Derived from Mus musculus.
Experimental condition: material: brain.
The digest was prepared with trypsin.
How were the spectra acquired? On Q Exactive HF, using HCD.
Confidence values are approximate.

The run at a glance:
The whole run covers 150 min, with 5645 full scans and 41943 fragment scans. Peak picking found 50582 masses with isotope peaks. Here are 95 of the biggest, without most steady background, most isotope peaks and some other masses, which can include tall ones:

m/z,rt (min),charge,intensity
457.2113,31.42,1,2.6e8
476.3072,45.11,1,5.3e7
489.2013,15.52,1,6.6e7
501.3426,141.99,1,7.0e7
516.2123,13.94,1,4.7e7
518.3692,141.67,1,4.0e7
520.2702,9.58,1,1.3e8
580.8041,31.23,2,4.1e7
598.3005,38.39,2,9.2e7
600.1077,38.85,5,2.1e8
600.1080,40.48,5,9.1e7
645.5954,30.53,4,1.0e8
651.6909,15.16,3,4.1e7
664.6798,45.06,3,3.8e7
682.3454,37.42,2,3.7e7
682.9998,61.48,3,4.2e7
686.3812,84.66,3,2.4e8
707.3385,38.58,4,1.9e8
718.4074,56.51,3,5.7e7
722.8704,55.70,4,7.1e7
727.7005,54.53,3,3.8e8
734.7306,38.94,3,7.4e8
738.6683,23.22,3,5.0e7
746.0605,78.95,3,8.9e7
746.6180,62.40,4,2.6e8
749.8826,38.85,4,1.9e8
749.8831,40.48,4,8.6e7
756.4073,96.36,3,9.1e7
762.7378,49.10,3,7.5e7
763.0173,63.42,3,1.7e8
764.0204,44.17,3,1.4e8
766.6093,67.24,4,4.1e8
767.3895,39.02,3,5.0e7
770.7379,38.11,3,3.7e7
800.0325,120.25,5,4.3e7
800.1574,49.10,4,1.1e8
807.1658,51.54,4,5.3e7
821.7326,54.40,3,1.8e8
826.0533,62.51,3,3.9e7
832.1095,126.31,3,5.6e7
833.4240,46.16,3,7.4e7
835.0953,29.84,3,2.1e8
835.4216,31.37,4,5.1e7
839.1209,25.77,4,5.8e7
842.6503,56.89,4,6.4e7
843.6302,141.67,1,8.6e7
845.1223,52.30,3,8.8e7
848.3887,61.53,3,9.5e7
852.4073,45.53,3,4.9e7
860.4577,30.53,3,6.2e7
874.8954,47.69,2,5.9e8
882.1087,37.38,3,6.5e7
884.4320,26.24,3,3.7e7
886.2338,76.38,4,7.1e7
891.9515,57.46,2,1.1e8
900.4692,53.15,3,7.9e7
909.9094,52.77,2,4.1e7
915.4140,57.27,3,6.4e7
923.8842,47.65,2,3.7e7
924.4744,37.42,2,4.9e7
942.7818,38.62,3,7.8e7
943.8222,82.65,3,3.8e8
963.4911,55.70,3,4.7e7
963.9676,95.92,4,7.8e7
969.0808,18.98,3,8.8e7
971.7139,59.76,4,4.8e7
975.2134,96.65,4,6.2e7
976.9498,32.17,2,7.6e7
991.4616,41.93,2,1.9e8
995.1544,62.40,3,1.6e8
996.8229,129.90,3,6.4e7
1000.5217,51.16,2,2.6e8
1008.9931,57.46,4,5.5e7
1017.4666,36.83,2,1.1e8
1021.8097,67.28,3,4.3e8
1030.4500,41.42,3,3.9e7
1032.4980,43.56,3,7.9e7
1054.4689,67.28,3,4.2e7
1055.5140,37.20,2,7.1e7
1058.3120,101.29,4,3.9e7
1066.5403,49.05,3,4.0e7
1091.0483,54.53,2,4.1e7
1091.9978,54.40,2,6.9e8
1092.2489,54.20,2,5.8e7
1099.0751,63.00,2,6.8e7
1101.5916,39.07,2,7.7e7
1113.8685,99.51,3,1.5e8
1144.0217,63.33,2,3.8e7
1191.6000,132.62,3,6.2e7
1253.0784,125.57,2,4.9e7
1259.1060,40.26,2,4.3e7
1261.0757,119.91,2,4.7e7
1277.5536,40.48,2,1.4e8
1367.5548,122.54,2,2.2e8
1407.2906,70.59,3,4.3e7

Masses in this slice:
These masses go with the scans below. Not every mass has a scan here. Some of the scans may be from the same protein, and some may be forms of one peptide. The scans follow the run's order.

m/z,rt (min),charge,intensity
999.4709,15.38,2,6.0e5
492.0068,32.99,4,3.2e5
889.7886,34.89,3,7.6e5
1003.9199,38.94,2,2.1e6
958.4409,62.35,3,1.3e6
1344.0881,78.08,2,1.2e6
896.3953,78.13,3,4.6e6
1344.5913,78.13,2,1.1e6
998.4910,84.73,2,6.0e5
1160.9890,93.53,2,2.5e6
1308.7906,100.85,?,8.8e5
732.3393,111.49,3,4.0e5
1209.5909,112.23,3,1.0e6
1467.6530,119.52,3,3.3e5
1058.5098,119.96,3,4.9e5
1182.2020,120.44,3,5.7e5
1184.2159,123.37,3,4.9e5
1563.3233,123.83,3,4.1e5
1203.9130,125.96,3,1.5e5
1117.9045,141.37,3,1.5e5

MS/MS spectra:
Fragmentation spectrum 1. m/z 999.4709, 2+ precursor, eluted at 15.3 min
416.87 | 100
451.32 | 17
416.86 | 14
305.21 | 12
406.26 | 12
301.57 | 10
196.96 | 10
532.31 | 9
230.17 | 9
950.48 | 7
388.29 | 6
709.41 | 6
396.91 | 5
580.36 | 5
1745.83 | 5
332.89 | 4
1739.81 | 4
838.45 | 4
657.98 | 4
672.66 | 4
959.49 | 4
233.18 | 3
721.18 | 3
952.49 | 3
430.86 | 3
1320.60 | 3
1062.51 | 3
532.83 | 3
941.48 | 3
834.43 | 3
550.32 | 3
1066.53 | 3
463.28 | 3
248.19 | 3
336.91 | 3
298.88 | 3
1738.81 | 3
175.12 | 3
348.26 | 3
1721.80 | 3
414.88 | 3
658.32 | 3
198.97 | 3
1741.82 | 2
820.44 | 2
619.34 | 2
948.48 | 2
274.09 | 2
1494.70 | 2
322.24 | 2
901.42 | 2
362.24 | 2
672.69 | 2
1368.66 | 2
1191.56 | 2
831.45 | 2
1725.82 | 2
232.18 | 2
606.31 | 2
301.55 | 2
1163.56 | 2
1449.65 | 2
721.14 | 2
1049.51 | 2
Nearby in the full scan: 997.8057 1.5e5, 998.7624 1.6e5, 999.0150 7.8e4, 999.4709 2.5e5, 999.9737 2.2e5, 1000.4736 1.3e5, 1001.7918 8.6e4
Assigned peaks: y1 451.32, y2 580.36, y3 709.41, y4 838.45, y5 952.49, y6 1066.53, y9 1368.66, b1 406.26, b2 463.28, y4-H2O 820.44, y6-NH3 1049.51, y7-NH3 1163.56, y11-H3PO4 1494.70, b3-H3PO4 532.31, b4-H3PO4 619.34, b6-H3PO4 834.43, b7-H3PO4 948.48, b8-H3PO4 1062.51, b9-H3PO4 1191.56, b10-H3PO4 1320.60, b11-H3PO4 1449.65, precursor-H3PO4 2+ 950.48, intact tag 305.21
Peptide call: [+304.2071]-TGS[+79.9663]STNNNEEEK[+304.2071] (confidence 0.55); [+304.2071]-TGSS[+79.9663]TNNNEEEK[+304.2071] (confidence 0.35); [+304.2071]-TGSST[+79.9663]NNNEEEK[+304.2071] (confidence 0.10)
Source protein: Gamma-aminobutyric acid type B receptor subunit 1 (Gabbr1, Q9WV18)

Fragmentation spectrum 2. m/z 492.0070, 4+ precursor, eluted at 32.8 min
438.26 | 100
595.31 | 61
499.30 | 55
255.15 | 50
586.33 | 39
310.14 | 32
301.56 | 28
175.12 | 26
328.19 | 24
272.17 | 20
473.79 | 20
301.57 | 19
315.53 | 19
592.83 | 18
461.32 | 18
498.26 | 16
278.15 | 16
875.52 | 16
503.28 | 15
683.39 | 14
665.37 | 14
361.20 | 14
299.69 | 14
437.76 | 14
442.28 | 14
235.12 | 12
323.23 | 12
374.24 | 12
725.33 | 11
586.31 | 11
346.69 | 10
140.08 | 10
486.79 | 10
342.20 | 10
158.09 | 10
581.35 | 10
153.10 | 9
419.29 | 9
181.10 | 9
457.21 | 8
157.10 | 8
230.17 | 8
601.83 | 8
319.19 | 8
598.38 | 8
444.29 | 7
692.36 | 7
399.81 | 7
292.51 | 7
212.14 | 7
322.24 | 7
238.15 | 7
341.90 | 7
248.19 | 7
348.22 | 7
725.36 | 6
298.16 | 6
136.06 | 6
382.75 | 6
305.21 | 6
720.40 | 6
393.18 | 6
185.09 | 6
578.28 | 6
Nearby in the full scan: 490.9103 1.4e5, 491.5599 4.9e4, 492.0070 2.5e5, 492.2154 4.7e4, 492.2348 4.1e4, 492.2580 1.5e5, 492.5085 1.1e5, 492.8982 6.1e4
Assigned peaks: y1 175.12, y2 272.17, y4 442.28, y5 499.30, y6 586.33, y7 683.39, y7 2+ 342.20, b1 461.32, b2 598.38, b2 2+ 299.69, b3 2+ 348.22, y1-NH3 158.09, y2-NH3 255.15, y7-H2O 665.37, b2-NH3 581.35, b5-H3PO4 875.52, b5-H3PO4 2+ 438.26, b6-H3PO4 2+ 486.79, b8-H3PO4 2+ 592.83, int PS-CO 157.10, int PS 185.09, int HP 235.12, int PPD 310.14, intact tag 305.21
Peptide call: [+304.2071]-RHPPT[+79.9663]PPDPSGGLPR (confidence 0.99)
Source protein: Gamma-aminobutyric acid type B receptor subunit 1 (Gabbr1, Q9WV18)

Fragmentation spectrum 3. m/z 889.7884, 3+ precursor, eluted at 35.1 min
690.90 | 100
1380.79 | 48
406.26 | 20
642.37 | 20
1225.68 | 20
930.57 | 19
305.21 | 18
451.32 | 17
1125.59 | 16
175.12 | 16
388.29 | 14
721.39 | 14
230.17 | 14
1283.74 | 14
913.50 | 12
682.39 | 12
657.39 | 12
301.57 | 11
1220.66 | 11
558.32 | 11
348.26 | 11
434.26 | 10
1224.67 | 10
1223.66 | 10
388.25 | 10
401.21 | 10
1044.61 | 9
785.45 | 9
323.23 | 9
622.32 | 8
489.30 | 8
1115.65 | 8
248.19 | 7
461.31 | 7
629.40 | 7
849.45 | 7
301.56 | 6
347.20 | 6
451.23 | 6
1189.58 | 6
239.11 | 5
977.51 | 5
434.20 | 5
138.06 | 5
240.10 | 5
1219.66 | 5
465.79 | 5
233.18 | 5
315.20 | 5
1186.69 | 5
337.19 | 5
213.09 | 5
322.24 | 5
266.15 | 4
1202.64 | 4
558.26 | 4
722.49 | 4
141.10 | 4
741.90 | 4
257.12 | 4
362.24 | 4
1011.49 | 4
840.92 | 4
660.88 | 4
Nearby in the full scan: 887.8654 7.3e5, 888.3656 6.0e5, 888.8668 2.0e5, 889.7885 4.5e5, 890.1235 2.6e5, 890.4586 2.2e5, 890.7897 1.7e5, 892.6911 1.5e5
Assigned peaks: y1 175.12, y3 401.21, y5 930.57, y5 2+ 465.79, y6 1044.61, y7 1115.65, y8 1186.69, y9 1283.74, y9 2+ 642.37, y10 1380.79, y10 2+ 690.90, b1 406.26, y10-NH3 2+ 682.39, b2-CH4SO 489.30, b3-H3PO4 622.32, b4-H3PO4 721.39, b5-H3PO4 849.45, b6-H3PO4 977.51, b6-CH4SO 1011.49, b8-H3PO4 1189.58, int PD 213.09, int QQ 257.12, int PPA 266.15, int PPAA 337.19, int PPAAN 451.23, intact tag 305.21
Peptide call: [+304.2071]-TM[+15.9949]S[+79.9663]VQQPDPPAANPK[+304.2071]PER (confidence 0.95)
Source protein: Membrane-associated phosphatidylinositol transfer protein 3 (Pitpnm3, Q3UHE1)

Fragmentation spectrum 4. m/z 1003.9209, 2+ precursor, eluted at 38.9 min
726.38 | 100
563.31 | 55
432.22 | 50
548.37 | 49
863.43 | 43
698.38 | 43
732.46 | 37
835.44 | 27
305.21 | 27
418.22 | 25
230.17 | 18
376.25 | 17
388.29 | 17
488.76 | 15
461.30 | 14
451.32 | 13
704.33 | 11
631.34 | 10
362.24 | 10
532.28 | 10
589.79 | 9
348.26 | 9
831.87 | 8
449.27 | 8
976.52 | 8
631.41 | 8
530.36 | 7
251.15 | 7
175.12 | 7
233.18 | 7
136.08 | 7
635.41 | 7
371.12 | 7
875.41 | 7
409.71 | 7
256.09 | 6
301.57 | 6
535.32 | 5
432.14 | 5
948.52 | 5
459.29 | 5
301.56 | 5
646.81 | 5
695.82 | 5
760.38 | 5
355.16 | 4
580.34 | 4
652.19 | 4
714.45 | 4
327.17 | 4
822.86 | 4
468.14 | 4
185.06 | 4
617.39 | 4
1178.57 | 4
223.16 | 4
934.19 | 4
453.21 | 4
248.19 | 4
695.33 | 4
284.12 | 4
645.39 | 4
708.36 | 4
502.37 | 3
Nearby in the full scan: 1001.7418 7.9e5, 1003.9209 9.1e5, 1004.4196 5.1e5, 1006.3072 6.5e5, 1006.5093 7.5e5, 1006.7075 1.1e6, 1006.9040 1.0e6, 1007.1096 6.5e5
Assigned peaks: b1 362.24, b2 449.27, b3 563.31, b4 726.38, b5 863.43, b6 976.52, b7 2+ 532.28, b8 1178.57, b8 2+ 589.79, b9 2+ 646.81, b10 2+ 704.33, b4-H2O 708.36, b10-H2O 2+ 695.33, b10-NH3 2+ 695.82, b13-H3PO4 2+ 831.87, a3 535.32, a4 698.38, a5 835.44, a6 948.52, int SDND 432.14, int HLSD 453.21, Y immonium 136.08, intact tag 305.21
Peptide call: [+304.2071]-GSNYHLSDNDAS[+79.9663]DVE (confidence 0.99)
Source protein: Proton myo-inositol cotransporter (Slc2a13, Q3UHK1)

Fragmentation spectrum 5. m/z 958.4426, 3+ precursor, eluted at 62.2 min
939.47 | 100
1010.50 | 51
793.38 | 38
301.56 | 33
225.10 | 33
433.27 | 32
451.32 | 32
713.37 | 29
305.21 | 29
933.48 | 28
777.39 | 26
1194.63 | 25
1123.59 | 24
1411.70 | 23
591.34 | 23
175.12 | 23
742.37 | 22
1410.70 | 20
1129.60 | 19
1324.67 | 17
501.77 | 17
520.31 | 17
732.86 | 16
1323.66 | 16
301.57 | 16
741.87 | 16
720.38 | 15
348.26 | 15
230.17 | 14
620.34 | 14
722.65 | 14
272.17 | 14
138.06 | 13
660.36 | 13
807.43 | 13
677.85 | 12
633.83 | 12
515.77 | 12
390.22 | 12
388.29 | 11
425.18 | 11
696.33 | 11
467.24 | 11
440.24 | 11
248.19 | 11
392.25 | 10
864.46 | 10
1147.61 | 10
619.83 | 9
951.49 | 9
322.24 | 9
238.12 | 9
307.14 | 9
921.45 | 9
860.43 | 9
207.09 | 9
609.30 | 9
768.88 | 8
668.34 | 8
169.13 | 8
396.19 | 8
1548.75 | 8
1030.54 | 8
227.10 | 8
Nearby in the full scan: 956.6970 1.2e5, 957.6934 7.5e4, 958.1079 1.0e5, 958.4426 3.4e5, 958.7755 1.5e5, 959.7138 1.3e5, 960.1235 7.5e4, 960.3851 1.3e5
Assigned peaks: y1 175.12, y3 440.24, y6 713.37, y8 939.47, y9 1010.50, y10 1123.59, y11 1194.63, y12 1323.66, b1 433.27, b2 520.31, b3 591.34, y8-H2O 921.45, b4-H3PO4 660.36, b5-H3PO4 807.43, b6-H3PO4 864.46, b7-H3PO4 951.49, b9-H3PO4 1147.61, intact tag 305.21, y12 isotope 1324.67
Peptide call: [+304.2071]-QSAS[+79.9663]FGSPVHS[+79.9663]EALAPESVSHQR with an M+1 precursor (confidence 0.60); [+304.2071]-QSASFGS[+79.9663]PVHS[+79.9663]EALAPESVSHQR with an M+1 precursor (confidence 0.25); [+304.2071]-QSAS[+79.9663]FGS[+79.9663]PVHSEALAPESVSHQR with an M+1 precursor (confidence 0.10)
Source protein: MKIAA4127 protein (Bltp3a, Q570Z6)

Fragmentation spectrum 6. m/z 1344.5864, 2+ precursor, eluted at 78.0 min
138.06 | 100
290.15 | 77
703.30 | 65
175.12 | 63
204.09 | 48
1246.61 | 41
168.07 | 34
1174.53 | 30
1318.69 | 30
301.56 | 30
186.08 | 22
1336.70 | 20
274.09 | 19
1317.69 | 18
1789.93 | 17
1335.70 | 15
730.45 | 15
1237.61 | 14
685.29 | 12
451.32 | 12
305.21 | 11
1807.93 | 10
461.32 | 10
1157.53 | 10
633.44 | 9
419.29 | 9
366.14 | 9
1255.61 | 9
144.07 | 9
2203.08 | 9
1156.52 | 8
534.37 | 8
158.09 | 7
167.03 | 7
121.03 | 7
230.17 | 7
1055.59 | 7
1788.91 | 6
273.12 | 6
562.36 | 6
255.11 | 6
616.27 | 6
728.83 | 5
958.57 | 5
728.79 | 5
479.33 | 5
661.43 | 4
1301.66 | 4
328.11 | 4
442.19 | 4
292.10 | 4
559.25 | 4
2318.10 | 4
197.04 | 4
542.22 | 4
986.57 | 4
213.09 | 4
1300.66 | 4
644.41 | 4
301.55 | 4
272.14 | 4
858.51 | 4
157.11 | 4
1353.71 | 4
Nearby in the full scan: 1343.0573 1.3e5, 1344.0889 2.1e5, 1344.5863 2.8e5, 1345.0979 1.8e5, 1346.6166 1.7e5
Assigned peaks: y1 175.12, y2 290.15, y5 559.25, y6 616.27, y7 703.30, b1 461.32, b2 562.36, b3 661.43, y1-H2O 157.11, y1-NH3 158.09, y2-H2O 272.14, y2-NH3 273.12, y5-NH3 542.22, y7-H2O 685.29, y12-H3PO4 1156.52, b3-NH3 644.41, b4-H3PO4 730.45, b5-H3PO4 858.51, b6-H3PO4 986.57, b9-H3PO4 1335.70, a2 534.37, a3 633.44, int PDD 328.11, intact tag 305.21, y12-H3PO4 isotope 1157.53, b9-H3PO4 isotope 1336.70
Peptide call: [+304.2071]-RTVS[+79.9663]QQSFDGVS[+79.9663]LDSGGPDDR with an M+1 precursor (confidence 0.80); [+304.2071]-RTVS[+79.9663]QQS[+79.9663]FDGVSLDSGGPDDR with an M+1 precursor (confidence 0.15)
Source protein: MKIAA4127 protein (Bltp3a, Q570Z6)

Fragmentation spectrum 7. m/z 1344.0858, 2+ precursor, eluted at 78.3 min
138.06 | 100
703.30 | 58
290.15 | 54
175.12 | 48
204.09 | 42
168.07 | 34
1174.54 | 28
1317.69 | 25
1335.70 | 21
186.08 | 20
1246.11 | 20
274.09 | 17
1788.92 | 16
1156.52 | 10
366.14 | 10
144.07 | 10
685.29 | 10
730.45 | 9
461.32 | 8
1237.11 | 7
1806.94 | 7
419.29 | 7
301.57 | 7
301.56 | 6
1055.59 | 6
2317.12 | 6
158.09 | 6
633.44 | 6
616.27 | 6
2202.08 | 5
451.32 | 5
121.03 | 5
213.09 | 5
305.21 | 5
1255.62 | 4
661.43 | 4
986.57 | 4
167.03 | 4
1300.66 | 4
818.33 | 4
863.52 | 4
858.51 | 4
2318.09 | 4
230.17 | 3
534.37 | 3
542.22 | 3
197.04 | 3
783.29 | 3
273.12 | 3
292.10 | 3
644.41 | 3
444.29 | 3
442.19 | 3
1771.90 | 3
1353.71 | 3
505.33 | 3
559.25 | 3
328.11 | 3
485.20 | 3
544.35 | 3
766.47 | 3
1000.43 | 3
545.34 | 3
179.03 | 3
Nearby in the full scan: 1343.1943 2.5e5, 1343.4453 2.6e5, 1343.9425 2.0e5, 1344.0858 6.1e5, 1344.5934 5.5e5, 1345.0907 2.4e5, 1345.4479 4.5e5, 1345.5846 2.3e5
Assigned peaks: y1 175.12, y2 290.15, y5 559.25, y6 616.27, y7 703.30, y8 818.33, b1 461.32, b3 661.43, y1-NH3 158.09, y2-NH3 273.12, y4-NH3 485.20, y5-NH3 542.22, y7-H2O 685.29, y10-H3PO4 1000.43, y12-H3PO4 1156.52, b2-H2O 544.35, b2-NH3 545.34, b3-NH3 644.41, b4-H3PO4 730.45, b5-H3PO4 858.51, b6-H3PO4 986.57, b9-H3PO4 1335.70, a2 534.37, a3 633.44, int PDD 328.11, intact tag 305.21
Peptide call: [+304.2071]-RTVS[+79.9663]QQSFDGVS[+79.9663]LDSGGPDDR (confidence 0.90); [+304.2071]-RTVS[+79.9663]QQS[+79.9663]FDGVSLDSGGPDDR (confidence 0.05)
Source protein: MKIAA4127 protein (Bltp3a, Q570Z6)

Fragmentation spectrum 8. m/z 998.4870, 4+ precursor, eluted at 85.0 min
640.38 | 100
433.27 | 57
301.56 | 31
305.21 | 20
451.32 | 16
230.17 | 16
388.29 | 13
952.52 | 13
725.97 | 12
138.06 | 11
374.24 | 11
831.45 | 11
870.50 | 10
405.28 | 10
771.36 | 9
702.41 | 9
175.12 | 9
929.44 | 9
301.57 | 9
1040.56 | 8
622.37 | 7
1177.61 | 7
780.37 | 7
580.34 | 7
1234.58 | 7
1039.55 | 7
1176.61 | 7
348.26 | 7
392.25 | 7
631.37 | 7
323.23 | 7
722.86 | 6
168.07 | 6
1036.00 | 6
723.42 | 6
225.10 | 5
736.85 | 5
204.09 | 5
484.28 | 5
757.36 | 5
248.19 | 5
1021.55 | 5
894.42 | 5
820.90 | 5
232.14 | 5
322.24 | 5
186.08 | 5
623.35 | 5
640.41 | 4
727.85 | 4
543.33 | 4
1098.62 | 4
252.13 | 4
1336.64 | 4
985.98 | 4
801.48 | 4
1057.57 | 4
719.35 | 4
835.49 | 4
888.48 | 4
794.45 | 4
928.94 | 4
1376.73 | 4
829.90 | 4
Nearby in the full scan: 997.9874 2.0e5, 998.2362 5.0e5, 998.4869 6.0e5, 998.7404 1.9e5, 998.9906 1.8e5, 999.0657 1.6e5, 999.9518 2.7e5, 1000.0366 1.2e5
Assigned peaks: y1 175.12, y2 232.14, y5 543.33, y6 640.38, b1 433.27, b3 631.37, b4 702.41, b5 831.45, b6 888.48, b10 1234.58, b12 2+ 736.85, b13 2+ 780.37, b14 2+ 829.90, b15 2+ 894.42, y6-H2O 622.37, y6-NH3 623.35, y7-H3PO4 723.42, y8-H3PO4 794.45, y10-H3PO4 952.52, y11-H3PO4 1039.55, y12-H3PO4 1176.61, y14-H3PO4 1376.73, b12-H2O 2+ 727.85, b13-H2O 2+ 771.36, b14-H2O 2+ 820.90, b16-H2O 2+ 928.94, b17-NH3 2+ 985.98, b18-H2O 2+ 1036.00, a1 405.28, int HS 225.10, intact tag 305.21, b16-H2O 2+ isotope 929.44, y11-H3PO4 isotope 1040.56, y12-H3PO4 isotope 1177.61
Peptide call: [+304.2071]-QPTAEGSGSDTHSVESLTAQNLSLHSGTAT[+79.9663]PPLTGR with an M+2 precursor (confidence 0.95)
Source protein: CAP-Gly domain-containing linker protein 2 (Clip2, Q9Z0H8)

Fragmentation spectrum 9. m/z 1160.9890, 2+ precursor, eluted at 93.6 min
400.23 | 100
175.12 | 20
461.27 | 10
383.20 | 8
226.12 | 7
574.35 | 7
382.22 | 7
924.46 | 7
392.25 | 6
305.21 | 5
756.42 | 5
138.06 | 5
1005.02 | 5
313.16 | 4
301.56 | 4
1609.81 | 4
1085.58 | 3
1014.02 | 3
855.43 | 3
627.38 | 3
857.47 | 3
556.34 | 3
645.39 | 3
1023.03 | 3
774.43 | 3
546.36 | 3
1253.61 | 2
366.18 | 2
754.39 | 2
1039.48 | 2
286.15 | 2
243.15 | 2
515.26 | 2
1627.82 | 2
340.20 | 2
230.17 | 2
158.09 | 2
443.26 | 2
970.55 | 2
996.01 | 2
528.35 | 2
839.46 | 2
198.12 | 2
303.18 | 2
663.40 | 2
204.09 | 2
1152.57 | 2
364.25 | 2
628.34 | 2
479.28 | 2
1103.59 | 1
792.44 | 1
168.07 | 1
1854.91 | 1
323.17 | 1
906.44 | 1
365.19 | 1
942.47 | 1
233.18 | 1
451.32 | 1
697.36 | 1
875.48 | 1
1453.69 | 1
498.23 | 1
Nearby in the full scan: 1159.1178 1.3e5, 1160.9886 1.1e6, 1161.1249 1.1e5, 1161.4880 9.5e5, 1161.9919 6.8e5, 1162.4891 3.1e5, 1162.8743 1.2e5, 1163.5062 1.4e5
Assigned peaks: y1 175.12, y2 303.18, y3 400.23, y4 515.26, y5 628.34, b1 392.25, b2 479.28, b4 663.40, b5 792.44, y1-NH3 158.09, y2-NH3 286.15, y3-H2O 382.22, y3-NH3 383.20, y4-NH3 498.23, y6-H3PO4 697.36, y7-H3PO4 754.39, y8-H3PO4 855.43, b2-H2O 461.27, b3-H2O 574.35, b4-H2O 645.39, b5-H2O 774.43, b6-H3PO4 875.48, b8-H3PO4 1103.59, a1 364.25, int PQ-CO 198.12, int PQ 226.12, intact tag 305.21
Peptide call: [+304.2071]-SSLAET[+79.9663]LDS[+79.9663]TGS[+79.9663]LDPQR (confidence 0.90)
Source protein: Solute carrier family 23 member 2 (Slc23a2, Q9EPR4)

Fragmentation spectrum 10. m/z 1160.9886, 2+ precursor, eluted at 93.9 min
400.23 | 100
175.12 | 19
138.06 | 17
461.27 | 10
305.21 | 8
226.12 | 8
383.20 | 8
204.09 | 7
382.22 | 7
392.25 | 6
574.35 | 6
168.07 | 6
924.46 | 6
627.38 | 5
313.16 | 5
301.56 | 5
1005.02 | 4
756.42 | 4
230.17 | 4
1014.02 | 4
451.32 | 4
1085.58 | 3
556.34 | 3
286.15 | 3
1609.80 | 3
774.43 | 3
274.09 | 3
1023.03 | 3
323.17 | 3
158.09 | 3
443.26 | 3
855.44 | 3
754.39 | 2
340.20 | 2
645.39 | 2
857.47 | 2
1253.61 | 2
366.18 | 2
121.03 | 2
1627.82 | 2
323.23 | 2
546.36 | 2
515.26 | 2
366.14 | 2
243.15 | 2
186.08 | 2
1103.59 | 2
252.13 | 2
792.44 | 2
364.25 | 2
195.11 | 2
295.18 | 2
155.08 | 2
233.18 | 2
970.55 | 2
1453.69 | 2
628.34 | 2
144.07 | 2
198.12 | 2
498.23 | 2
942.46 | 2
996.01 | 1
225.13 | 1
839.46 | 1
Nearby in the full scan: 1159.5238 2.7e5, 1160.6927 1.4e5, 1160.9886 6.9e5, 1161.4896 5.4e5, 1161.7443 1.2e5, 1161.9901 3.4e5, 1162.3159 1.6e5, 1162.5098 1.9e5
Assigned peaks: y1 175.12, y3 400.23, y4 515.26, y5 628.34, b1 392.25, y1-NH3 158.09, y2-NH3 286.15, y3-H2O 382.22, y3-NH3 383.20, y4-NH3 498.23, y7-H3PO4 754.39, y8-H3PO4 855.44, b2-H3PO4 461.27, b3-H3PO4 574.35, b4-H3PO4 645.39, b5-H3PO4 774.43, b8-H3PO4 1103.59, a1 364.25, int PQ-CO 198.12, int PQ 226.12, intact tag 305.21
Peptide call: [+304.2071]-SS[+79.9663]LAETLDS[+79.9663]TGS[+79.9663]LDPQR (confidence 0.40); [+304.2071]-SS[+79.9663]LAET[+79.9663]LDSTGS[+79.9663]LDPQR (confidence 0.35); [+304.2071]-SS[+79.9663]LAETLDS[+79.9663]T[+79.9663]GSLDPQR (confidence 0.10); [+304.2071]-SS[+79.9663]LAET[+79.9663]LDST[+79.9663]GSLDPQR (confidence 0.05)
Source protein: Solute carrier family 23 member 2 (Slc23a2, Q9EPR4)

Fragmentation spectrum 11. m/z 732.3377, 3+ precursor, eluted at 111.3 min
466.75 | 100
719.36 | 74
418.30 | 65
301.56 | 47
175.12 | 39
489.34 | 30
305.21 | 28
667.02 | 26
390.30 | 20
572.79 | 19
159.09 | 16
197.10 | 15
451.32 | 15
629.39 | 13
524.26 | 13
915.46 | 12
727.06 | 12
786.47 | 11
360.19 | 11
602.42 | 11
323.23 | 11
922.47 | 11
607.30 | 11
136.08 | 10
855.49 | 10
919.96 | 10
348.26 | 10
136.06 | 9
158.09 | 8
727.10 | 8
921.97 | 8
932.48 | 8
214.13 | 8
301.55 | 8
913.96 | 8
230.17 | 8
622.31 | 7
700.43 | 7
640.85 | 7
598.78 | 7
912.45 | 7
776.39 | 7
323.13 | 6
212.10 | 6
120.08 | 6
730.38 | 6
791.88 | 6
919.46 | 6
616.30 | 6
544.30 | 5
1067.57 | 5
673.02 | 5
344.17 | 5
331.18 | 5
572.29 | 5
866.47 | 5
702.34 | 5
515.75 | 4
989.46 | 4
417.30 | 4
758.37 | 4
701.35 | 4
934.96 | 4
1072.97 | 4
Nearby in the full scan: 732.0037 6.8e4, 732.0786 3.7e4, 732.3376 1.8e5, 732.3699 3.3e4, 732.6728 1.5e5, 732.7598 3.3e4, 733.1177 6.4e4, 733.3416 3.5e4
Assigned peaks: y1 175.12, y5 622.31, y6 719.36, y6 2+ 360.19, y8 932.48, y8 2+ 466.75, y9 2+ 524.26, y10 2+ 572.79, b1 418.30, b2 489.34, b3 602.42, y1-NH3 158.09, y2-NH3 344.17, y6-NH3 702.34, y8-NH3 915.46, y9-NH3 2+ 515.75, y11-H3PO4 2+ 607.30, b5-H3PO4 786.47, a1 390.30, int PGG 212.10, int GR 214.13, F immonium 120.08, W immonium 159.09, intact tag 305.21
Peptide call: [+304.2071]-LALS[+79.9663]DS[+79.9663]PDGRPGGFWR (confidence 0.99)
Source protein: Voltage-gated potassium channel KCNC1 (Kcnc1, P15388)

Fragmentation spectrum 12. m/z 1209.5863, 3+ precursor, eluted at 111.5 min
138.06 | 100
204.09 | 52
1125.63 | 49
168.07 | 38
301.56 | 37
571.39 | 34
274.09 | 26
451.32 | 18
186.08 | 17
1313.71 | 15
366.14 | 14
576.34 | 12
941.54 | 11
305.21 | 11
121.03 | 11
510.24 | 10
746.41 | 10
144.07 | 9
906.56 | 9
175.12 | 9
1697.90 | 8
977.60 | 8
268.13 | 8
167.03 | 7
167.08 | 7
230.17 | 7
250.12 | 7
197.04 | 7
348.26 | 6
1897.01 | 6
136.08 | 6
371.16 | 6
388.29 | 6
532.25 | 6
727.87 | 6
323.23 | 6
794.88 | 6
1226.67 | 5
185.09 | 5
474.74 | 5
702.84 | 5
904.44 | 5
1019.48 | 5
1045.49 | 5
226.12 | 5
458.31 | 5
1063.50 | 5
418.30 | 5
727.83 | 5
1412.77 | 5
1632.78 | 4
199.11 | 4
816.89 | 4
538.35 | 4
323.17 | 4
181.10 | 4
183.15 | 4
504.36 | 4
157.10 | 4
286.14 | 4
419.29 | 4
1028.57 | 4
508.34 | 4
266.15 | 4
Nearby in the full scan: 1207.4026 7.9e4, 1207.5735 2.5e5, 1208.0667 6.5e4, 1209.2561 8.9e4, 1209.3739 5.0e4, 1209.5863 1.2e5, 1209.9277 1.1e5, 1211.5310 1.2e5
Assigned peaks: y1 175.12, y4 458.31, y5 571.39, y9 941.54, y10 1028.57, y11 1125.63, y12 1226.67, y13 1313.71, y14 1412.77, y17 1697.90, b2 576.34, b4-H3PO4 746.41, b6-H3PO4 2+ 474.74, b7-H3PO4 1063.50, b7-H3PO4 2+ 532.25, b11-H3PO4 2+ 702.84, b13-H3PO4 1632.78, b13-H3PO4 2+ 816.89, int GVE-H2O 268.13, int GVE 286.14, int PSAD 371.16, intact tag 305.21
Peptide call: [+304.2071]-RDTS[+79.9663]SN[+0.9840]DINGGVEPTPSTVSTPSPSADLLGLR with an M+1 precursor (confidence 0.90)
Source protein: AP-2 complex subunit alpha-1 (Ap2a1, P17426)

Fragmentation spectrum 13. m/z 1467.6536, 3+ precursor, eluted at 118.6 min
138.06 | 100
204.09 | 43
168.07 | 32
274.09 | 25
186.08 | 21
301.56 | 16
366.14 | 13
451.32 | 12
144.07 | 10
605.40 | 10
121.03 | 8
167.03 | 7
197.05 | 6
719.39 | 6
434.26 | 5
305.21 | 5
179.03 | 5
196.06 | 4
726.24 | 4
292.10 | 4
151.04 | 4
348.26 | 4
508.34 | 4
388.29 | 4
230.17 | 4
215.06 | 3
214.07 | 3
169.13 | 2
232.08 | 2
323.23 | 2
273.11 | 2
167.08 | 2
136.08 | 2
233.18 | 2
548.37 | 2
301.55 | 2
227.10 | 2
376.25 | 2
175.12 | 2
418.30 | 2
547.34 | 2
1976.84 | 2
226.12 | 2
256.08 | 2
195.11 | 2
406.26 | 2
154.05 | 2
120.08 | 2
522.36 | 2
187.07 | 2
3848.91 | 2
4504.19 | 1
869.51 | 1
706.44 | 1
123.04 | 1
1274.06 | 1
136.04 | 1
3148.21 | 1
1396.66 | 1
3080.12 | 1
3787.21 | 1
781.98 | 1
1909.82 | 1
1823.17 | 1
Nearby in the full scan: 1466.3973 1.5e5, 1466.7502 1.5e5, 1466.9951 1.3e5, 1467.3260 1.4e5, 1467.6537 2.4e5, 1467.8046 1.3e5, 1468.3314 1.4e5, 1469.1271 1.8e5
Assigned peaks: y1 451.32, y2 508.34, y3 605.40, y4 706.44, y5 869.51, b1 434.26, b2 547.34, b4 719.39, a1 406.26, F immonium 120.08, Y immonium 136.08, intact tag 305.21
Peptide call: [+304.2071]-ELGDS[+79.9663]SGEGPEFVEEEEEVALRSDSEGS[+79.9663]DYTPGK[+304.2071] with an M+2 precursor (confidence 0.10); [+304.2071]-ELGDS[+79.9663]SGEGPEFVEEEEEVALRSDS[+79.9663]EGSDYTPGK[+304.2071] with an M+2 precursor (confidence 0.10); [+304.2071]-ELGDSS[+79.9663]GEGPEFVEEEEEVALRSDSEGS[+79.9663]DYTPGK[+304.2071] with an M+2 precursor (confidence 0.05); [+304.2071]-ELGDSS[+79.9663]GEGPEFVEEEEEVALRSDS[+79.9663]EGSDYTPGK[+304.2071] with an M+2 precursor (confidence 0.05)
Source protein: Chromodomain-helicase-DNA-binding protein 4 (Chd4, Q6PDQ2), if the peptide is right

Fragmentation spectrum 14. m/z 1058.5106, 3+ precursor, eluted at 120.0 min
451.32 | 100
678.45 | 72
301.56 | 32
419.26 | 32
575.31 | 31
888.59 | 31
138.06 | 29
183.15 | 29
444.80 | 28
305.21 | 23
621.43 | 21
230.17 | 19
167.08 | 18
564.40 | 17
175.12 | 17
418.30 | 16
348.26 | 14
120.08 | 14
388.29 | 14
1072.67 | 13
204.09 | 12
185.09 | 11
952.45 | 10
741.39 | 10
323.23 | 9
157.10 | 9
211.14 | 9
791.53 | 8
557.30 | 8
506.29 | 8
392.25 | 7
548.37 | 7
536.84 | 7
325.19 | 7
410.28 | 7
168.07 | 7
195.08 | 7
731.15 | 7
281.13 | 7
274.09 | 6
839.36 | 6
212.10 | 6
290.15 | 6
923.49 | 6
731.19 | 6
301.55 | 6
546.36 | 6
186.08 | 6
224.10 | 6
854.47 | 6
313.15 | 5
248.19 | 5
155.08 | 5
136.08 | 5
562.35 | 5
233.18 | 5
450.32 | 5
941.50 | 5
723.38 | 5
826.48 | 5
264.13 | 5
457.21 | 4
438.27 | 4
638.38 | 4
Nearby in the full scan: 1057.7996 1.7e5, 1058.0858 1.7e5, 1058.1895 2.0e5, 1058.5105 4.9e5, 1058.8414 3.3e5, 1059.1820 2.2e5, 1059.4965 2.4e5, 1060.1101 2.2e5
Assigned peaks: y1 451.32, y2 564.40, y3 621.43, y4 678.45, y5 791.53, y6 888.59, y6 2+ 444.80, y8 1072.67, y8 2+ 536.84, b1 419.26, b2 506.29, b3-H3PO4 575.31, b5-H3PO4 839.36, b6-H3PO4 952.45, int SP-CO 157.10, int SP-H2O 167.08, int PL-CO 183.15, int SP 185.09, int PL 211.14, int PN 212.10, int PNT 313.15, int PLGG 325.19, int PLGGI 438.27, F immonium 120.08, intact tag 305.21
Peptide call: [+304.2071]-NSS[+79.9663]PS[+79.9663]ISPNTSFASDGSPSPLGGIK[+304.2071] with an M+1 precursor (confidence 0.35); [+304.2071]-NSS[+79.9663]PSIS[+79.9663]PNTSFASDGSPSPLGGIK[+304.2071] with an M+1 precursor (confidence 0.35); [+304.2071]-NSS[+79.9663]PSISPNTSFASDGS[+79.9663]PSPLGGIK[+304.2071] with an M+1 precursor (confidence 0.10); [+304.2071]-NSS[+79.9663]PSISPNTS[+79.9663]FASDGSPSPLGGIK[+304.2071] with an M+1 precursor (confidence 0.05)
Source protein: 5'-3' exoribonuclease 2 (Xrn2, Q9DBR1)

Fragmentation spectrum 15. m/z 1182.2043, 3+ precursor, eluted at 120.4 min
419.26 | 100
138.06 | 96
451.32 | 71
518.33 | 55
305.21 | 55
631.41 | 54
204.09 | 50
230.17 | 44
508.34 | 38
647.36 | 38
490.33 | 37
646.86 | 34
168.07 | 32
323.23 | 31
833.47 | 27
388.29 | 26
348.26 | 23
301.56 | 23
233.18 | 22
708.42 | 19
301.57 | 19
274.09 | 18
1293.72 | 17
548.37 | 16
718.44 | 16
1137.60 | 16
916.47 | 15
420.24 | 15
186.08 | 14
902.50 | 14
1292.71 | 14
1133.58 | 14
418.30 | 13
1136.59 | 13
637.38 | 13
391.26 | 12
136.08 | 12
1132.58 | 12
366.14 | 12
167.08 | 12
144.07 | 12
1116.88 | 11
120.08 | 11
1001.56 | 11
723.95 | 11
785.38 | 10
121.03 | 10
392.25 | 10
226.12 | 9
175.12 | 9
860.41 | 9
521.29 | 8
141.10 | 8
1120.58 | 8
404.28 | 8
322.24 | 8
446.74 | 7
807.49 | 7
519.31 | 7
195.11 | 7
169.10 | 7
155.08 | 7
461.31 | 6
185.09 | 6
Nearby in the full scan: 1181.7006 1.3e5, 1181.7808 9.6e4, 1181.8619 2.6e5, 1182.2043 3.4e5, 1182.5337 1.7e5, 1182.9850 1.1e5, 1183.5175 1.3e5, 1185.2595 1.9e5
Assigned peaks: y1 451.32, y2 508.34, y3 637.38, y4 708.42, y5 807.49, y9 1292.71, y9 2+ 646.86, b1 419.26, b2 518.33, b3 631.41, b4 718.44, b5 833.47, b6-H3PO4 902.50, b7-H3PO4 1001.56, a1 391.26, a2 490.33, F immonium 120.08, intact tag 305.21, y9 2+ isotope 647.36, y9 isotope 1293.72
Peptide call: [+304.2071]-NVLSDS[+79.9663]VES[+79.9663]SDDEFFDAREEVAEGK[+304.2071] with an M+2 precursor (confidence 0.50); [+304.2071]-NVLSDS[+79.9663]VESS[+79.9663]DDEFFDAREEVAEGK[+304.2071] with an M+2 precursor (confidence 0.40); [+304.2071]-NVLSDSVES[+79.9663]S[+79.9663]DDEFFDAREEVAEGK[+304.2071] with an M+2 precursor (confidence 0.05)
Source protein: Membrane-associated phosphatidylinositol transfer protein 3 (Pitpnm3, Q3UHE1)

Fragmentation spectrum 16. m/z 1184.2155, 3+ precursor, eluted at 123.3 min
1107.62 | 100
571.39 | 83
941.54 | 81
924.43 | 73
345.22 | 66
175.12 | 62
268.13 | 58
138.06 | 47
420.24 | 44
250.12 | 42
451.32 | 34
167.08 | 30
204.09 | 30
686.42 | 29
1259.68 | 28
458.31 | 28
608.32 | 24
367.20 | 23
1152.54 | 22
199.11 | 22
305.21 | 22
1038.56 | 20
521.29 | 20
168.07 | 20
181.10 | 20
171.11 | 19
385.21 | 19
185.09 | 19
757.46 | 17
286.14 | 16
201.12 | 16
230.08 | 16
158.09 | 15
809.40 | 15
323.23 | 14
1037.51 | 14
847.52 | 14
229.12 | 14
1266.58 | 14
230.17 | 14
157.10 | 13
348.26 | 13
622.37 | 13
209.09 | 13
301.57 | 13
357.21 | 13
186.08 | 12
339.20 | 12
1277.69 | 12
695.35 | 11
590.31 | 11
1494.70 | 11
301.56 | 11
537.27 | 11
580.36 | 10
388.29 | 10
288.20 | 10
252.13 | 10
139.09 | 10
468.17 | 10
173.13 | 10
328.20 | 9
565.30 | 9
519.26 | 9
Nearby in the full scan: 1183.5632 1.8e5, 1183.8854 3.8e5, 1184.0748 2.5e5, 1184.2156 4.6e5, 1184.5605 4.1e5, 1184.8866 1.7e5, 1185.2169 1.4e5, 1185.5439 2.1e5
Assigned peaks: y1 175.12, y2 288.20, y3 345.22, y4 458.31, y5 571.39, y6 686.42, y7 757.46, y9 941.54, b1 420.24, b2 521.29, b3 608.32, b4 695.35, b5 809.40, b6 924.43, b7 1037.51, b8 1152.54, b10 1266.58, b12 1494.70, y1-NH3 158.09, y3-NH3 328.20, y11-H3PO4 1107.62, b3-H2O 590.31, int GV 157.10, int PS-H2O 167.08, int LG 171.11, int TV-CO 173.13, int TP-H2O 181.10, int PS 185.09, int TP 199.11, int TV 201.12, int DI 229.12, int ND 230.08, int IN[+0.9840]G 286.14, int PSTV 385.21, intact tag 305.21
Peptide call: [+304.2071]-DTSSNDIN[+0.9840]GGVEPT[+79.9663]PSTVSTPS[+79.9663]PSADLLGLR with an M+1 precursor (confidence 0.90)
Source protein: AP-2 complex subunit alpha-1 (Ap2a1, P17426)

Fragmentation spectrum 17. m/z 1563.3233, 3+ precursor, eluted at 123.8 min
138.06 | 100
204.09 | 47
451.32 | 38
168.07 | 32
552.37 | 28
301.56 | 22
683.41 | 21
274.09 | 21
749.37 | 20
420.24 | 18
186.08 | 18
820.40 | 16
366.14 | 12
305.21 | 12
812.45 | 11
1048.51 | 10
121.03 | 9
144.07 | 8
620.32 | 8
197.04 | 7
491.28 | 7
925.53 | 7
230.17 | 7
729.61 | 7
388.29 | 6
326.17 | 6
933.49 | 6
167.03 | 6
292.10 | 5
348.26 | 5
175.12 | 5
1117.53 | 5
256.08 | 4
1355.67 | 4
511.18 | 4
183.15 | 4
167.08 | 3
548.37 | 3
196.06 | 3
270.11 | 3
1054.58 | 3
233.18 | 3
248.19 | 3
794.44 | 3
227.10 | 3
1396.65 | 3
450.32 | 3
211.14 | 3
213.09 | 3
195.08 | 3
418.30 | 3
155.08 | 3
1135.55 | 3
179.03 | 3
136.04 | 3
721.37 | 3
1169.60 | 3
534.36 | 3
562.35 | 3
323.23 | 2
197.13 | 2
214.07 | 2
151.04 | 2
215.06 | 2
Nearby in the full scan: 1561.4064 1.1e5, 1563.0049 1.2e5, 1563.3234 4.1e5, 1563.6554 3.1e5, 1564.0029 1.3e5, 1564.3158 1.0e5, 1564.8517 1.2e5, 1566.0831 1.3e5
Assigned peaks: y1 451.32, y2 552.37, y3 683.41, y4 812.45, y5 925.53, y6 1054.58, y7 1169.60, y9 1355.67, b1 420.24, b2 491.28, b3 620.32, b4 749.37, b5 820.40, b6 933.49, b7 1048.51, b8 1135.55, b11 1396.65, y2-H2O 534.36, y4-H2O 794.44, b8-H2O 1117.53, a4 721.37, int DGP 270.11, int PLD 326.17, intact tag 305.21
Peptide call: [+304.2071]-DAEEALDSFGGAPLDN[+0.9840]S[+79.9663]ADDADADGPGDSGDGEDELEMTK[+304.2071] (confidence 0.55); [+304.2071]-DAEEALDSFGGAPLDNSADDADADGPGDS[+79.9663]GDGEDELEMTK[+304.2071] with an M+1 precursor (confidence 0.20); [+304.2071]-DAEEALDSFGGAPLDNS[+79.9663]ADDADADGPGDSGDGEDELEMTK[+304.2071] with an M+1 precursor (confidence 0.15)
Source protein: Voltage-gated potassium channel KCNC1 (Kcnc1, P15388)

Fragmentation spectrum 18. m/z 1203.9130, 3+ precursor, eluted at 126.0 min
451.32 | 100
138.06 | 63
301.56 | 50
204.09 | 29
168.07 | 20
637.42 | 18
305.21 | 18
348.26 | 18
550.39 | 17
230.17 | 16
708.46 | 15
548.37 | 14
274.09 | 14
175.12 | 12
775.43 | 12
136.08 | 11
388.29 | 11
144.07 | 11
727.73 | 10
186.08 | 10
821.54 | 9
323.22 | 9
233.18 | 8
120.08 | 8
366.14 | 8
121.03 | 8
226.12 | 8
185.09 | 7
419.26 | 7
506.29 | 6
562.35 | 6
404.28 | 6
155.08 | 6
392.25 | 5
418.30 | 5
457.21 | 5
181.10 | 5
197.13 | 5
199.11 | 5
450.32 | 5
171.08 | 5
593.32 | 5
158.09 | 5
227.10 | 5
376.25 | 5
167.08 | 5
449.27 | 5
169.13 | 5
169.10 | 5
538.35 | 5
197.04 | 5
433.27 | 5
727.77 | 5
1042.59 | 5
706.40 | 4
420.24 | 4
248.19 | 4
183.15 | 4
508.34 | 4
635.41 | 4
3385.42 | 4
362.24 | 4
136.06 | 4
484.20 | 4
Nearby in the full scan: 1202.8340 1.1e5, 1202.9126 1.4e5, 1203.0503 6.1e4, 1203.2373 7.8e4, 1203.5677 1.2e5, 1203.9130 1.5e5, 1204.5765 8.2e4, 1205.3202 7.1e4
Assigned peaks: none
Peptide call: not identified

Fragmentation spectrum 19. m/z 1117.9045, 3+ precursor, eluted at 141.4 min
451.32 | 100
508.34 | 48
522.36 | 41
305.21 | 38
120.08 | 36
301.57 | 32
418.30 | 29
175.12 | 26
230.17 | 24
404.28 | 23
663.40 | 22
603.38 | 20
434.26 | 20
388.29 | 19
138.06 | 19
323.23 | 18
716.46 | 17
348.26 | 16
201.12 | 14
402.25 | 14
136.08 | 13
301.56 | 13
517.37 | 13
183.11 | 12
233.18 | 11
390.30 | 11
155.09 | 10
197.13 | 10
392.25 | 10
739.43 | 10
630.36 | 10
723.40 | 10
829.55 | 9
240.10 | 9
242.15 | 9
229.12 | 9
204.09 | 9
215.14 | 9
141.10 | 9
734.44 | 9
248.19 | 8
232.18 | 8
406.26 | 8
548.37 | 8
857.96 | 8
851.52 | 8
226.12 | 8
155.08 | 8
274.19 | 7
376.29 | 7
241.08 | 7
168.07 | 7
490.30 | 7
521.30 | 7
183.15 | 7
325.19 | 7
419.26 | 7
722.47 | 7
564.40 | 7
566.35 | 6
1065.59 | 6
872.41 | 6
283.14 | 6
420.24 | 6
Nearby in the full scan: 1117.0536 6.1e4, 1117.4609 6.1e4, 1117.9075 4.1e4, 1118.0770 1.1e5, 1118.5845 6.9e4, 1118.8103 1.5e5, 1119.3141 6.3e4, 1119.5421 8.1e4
Assigned peaks: y1 451.32, y2 508.34, y4 722.47, y5 851.52, b1 419.26, b2 490.30, b3 603.38, b4 716.46, b5 829.55, intact tag 305.21
Peptide call: [+304.2071]-NAILIGM[+15.9949]S[+79.9663]QWSSN[+0.9840]DLVEQIETIGK[+304.2071] (confidence 0.45); [+304.2071]-NAILIGM[+15.9949]S[+79.9663]QWSSNDLVEQ[+0.9840]IETIGK[+304.2071] (confidence 0.10); [+304.2071]-NAILIGM[+15.9949]S[+79.9663]Q[+0.9840]WSSNDLVEQIETIGK[+304.2071] (confidence 0.10); [+304.2071]-NAILIGM[+15.9949]S[+79.9663]QWSSNDLVEQIETIGK[+304.2071] with an M+1 precursor (confidence 0.05)
Source protein: Membrane-associated phosphatidylinositol transfer protein 3 (Pitpnm3, Q3UHE1), if the peptide is right

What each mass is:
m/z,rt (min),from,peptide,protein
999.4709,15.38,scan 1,[+304.2071]-TGS[+79.9663]STNNNEEEK[+304.2071] (site uncertain),Gabbr1
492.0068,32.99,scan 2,[+304.2071]-RHPPT[+79.9663]PPDPSGGLPR,Gabbr1
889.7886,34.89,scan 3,[+304.2071]-TM[+15.9949]S[+79.9663]VQQPDPPAANPK[+304.2071]PER,Pitpnm3
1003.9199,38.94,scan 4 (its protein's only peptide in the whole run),[+304.2071]-GSNYHLSDNDAS[+79.9663]DVE,Slc2a13 (rests on one peptide)
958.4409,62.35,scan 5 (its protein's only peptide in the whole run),[+304.2071]-QSAS[+79.9663]FGSPVHS[+79.9663]EALAPESVSHQR with an M+1 precursor (site uncertain),Bltp3a (rests on one peptide)
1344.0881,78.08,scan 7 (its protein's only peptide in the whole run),[+304.2071]-RTVS[+79.9663]QQSFDGVS[+79.9663]LDSGGPDDR (site uncertain),Bltp3a (rests on one peptide)
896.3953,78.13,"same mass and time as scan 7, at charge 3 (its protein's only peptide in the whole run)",[+304.2071]-RTVS[+79.9663]QQSFDGVS[+79.9663]LDSGGPDDR (site uncertain),Bltp3a (rests on one peptide)
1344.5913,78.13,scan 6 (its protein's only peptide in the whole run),[+304.2071]-RTVS[+79.9663]QQSFDGVS[+79.9663]LDSGGPDDR with an M+1 precursor (site uncertain),Bltp3a (rests on one peptide)
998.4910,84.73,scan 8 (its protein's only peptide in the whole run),[+304.2071]-QPTAEGSGSDTHSVESLTAQNLSLHSGTAT[+79.9663]PPLTGR with an M+2 precursor,Clip2 (rests on one peptide)
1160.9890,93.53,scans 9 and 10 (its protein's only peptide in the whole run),[+304.2071]-SSLAET[+79.9663]LDS[+79.9663]TGS[+79.9663]LDPQR,Slc23a2 (rests on one peptide)
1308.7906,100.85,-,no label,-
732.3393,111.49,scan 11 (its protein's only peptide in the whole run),[+304.2071]-LALS[+79.9663]DS[+79.9663]PDGRPGGFWR,Kcnc1 (rests on one peptide)
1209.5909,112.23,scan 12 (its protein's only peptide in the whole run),[+304.2071]-RDTS[+79.9663]SN[+0.9840]DINGGVEPTPSTVSTPSPSADLLGLR with an M+1 precursor,Ap2a1 (rests on one peptide)
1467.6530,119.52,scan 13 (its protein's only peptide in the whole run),[+304.2071]-ELGDS[+79.9663]SGEGPEFVEEEEEVALRSDSEGS[+79.9663]DYTPGK[+304.2071] with an M+2 precursor (only a guess),"Chd4, if the peptide is right (rests on one peptide)"
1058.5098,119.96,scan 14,[+304.2071]-NSS[+79.9663]PS[+79.9663]ISPNTSFASDGSPSPLGGIK[+304.2071] with an M+1 precursor (site uncertain),Xrn2
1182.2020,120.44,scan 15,[+304.2071]-NVLSDS[+79.9663]VES[+79.9663]SDDEFFDAREEVAEGK[+304.2071] with an M+2 precursor (site uncertain),Pitpnm3
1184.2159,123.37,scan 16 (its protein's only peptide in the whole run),[+304.2071]-DTSSNDIN[+0.9840]GGVEPT[+79.9663]PSTVSTPS[+79.9663]PSADLLGLR with an M+1 precursor,Ap2a1 (rests on one peptide)
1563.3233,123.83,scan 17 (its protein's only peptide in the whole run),[+304.2071]-DAEEALDSFGGAPLDN[+0.9840]S[+79.9663]ADDADADGPGDSGDGEDELEMTK[+304.2071] (modification uncertain),Kcnc1 (rests on one peptide)
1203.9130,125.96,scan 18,no label,-
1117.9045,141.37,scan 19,[+304.2071]-NAILIGM[+15.9949]S[+79.9663]QWSSN[+0.9840]DLVEQIETIGK[+304.2071] (only a guess),"Pitpnm3, if the peptide is right"

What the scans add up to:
- Scans 1 and 2: 2 peptides of Gamma-aminobutyric acid type B receptor subunit 1 (Gabbr1, Q9WV18). These scans cover residues 875-886 and 925-939 of its 960 residues.
- Scans 3 and 15: 2 peptides of Membrane-associated phosphatidylinositol transfer protein 3 (Pitpnm3, Q3UHE1). These scans cover residues 22-46 and 926-943 of its 974 residues. Scan 19 may belong here too.
- Scans 5, 6 and 7: 2 peptides of MKIAA4127 protein (Bltp3a, Q570Z6). These scans cover residues 824-846 and 1173-1193 of its 1510 residues.
- Scans 11 and 17: 2 peptides of Voltage-gated potassium channel KCNC1 (Kcnc1, P15388). These scans cover residues 114-153 and 155-170 of its 511 residues.
- Scans 12 and 16: 2 peptides of AP-2 complex subunit alpha-1 (Ap2a1, P17426). These scans cover residues 633-664 of its 977 residues.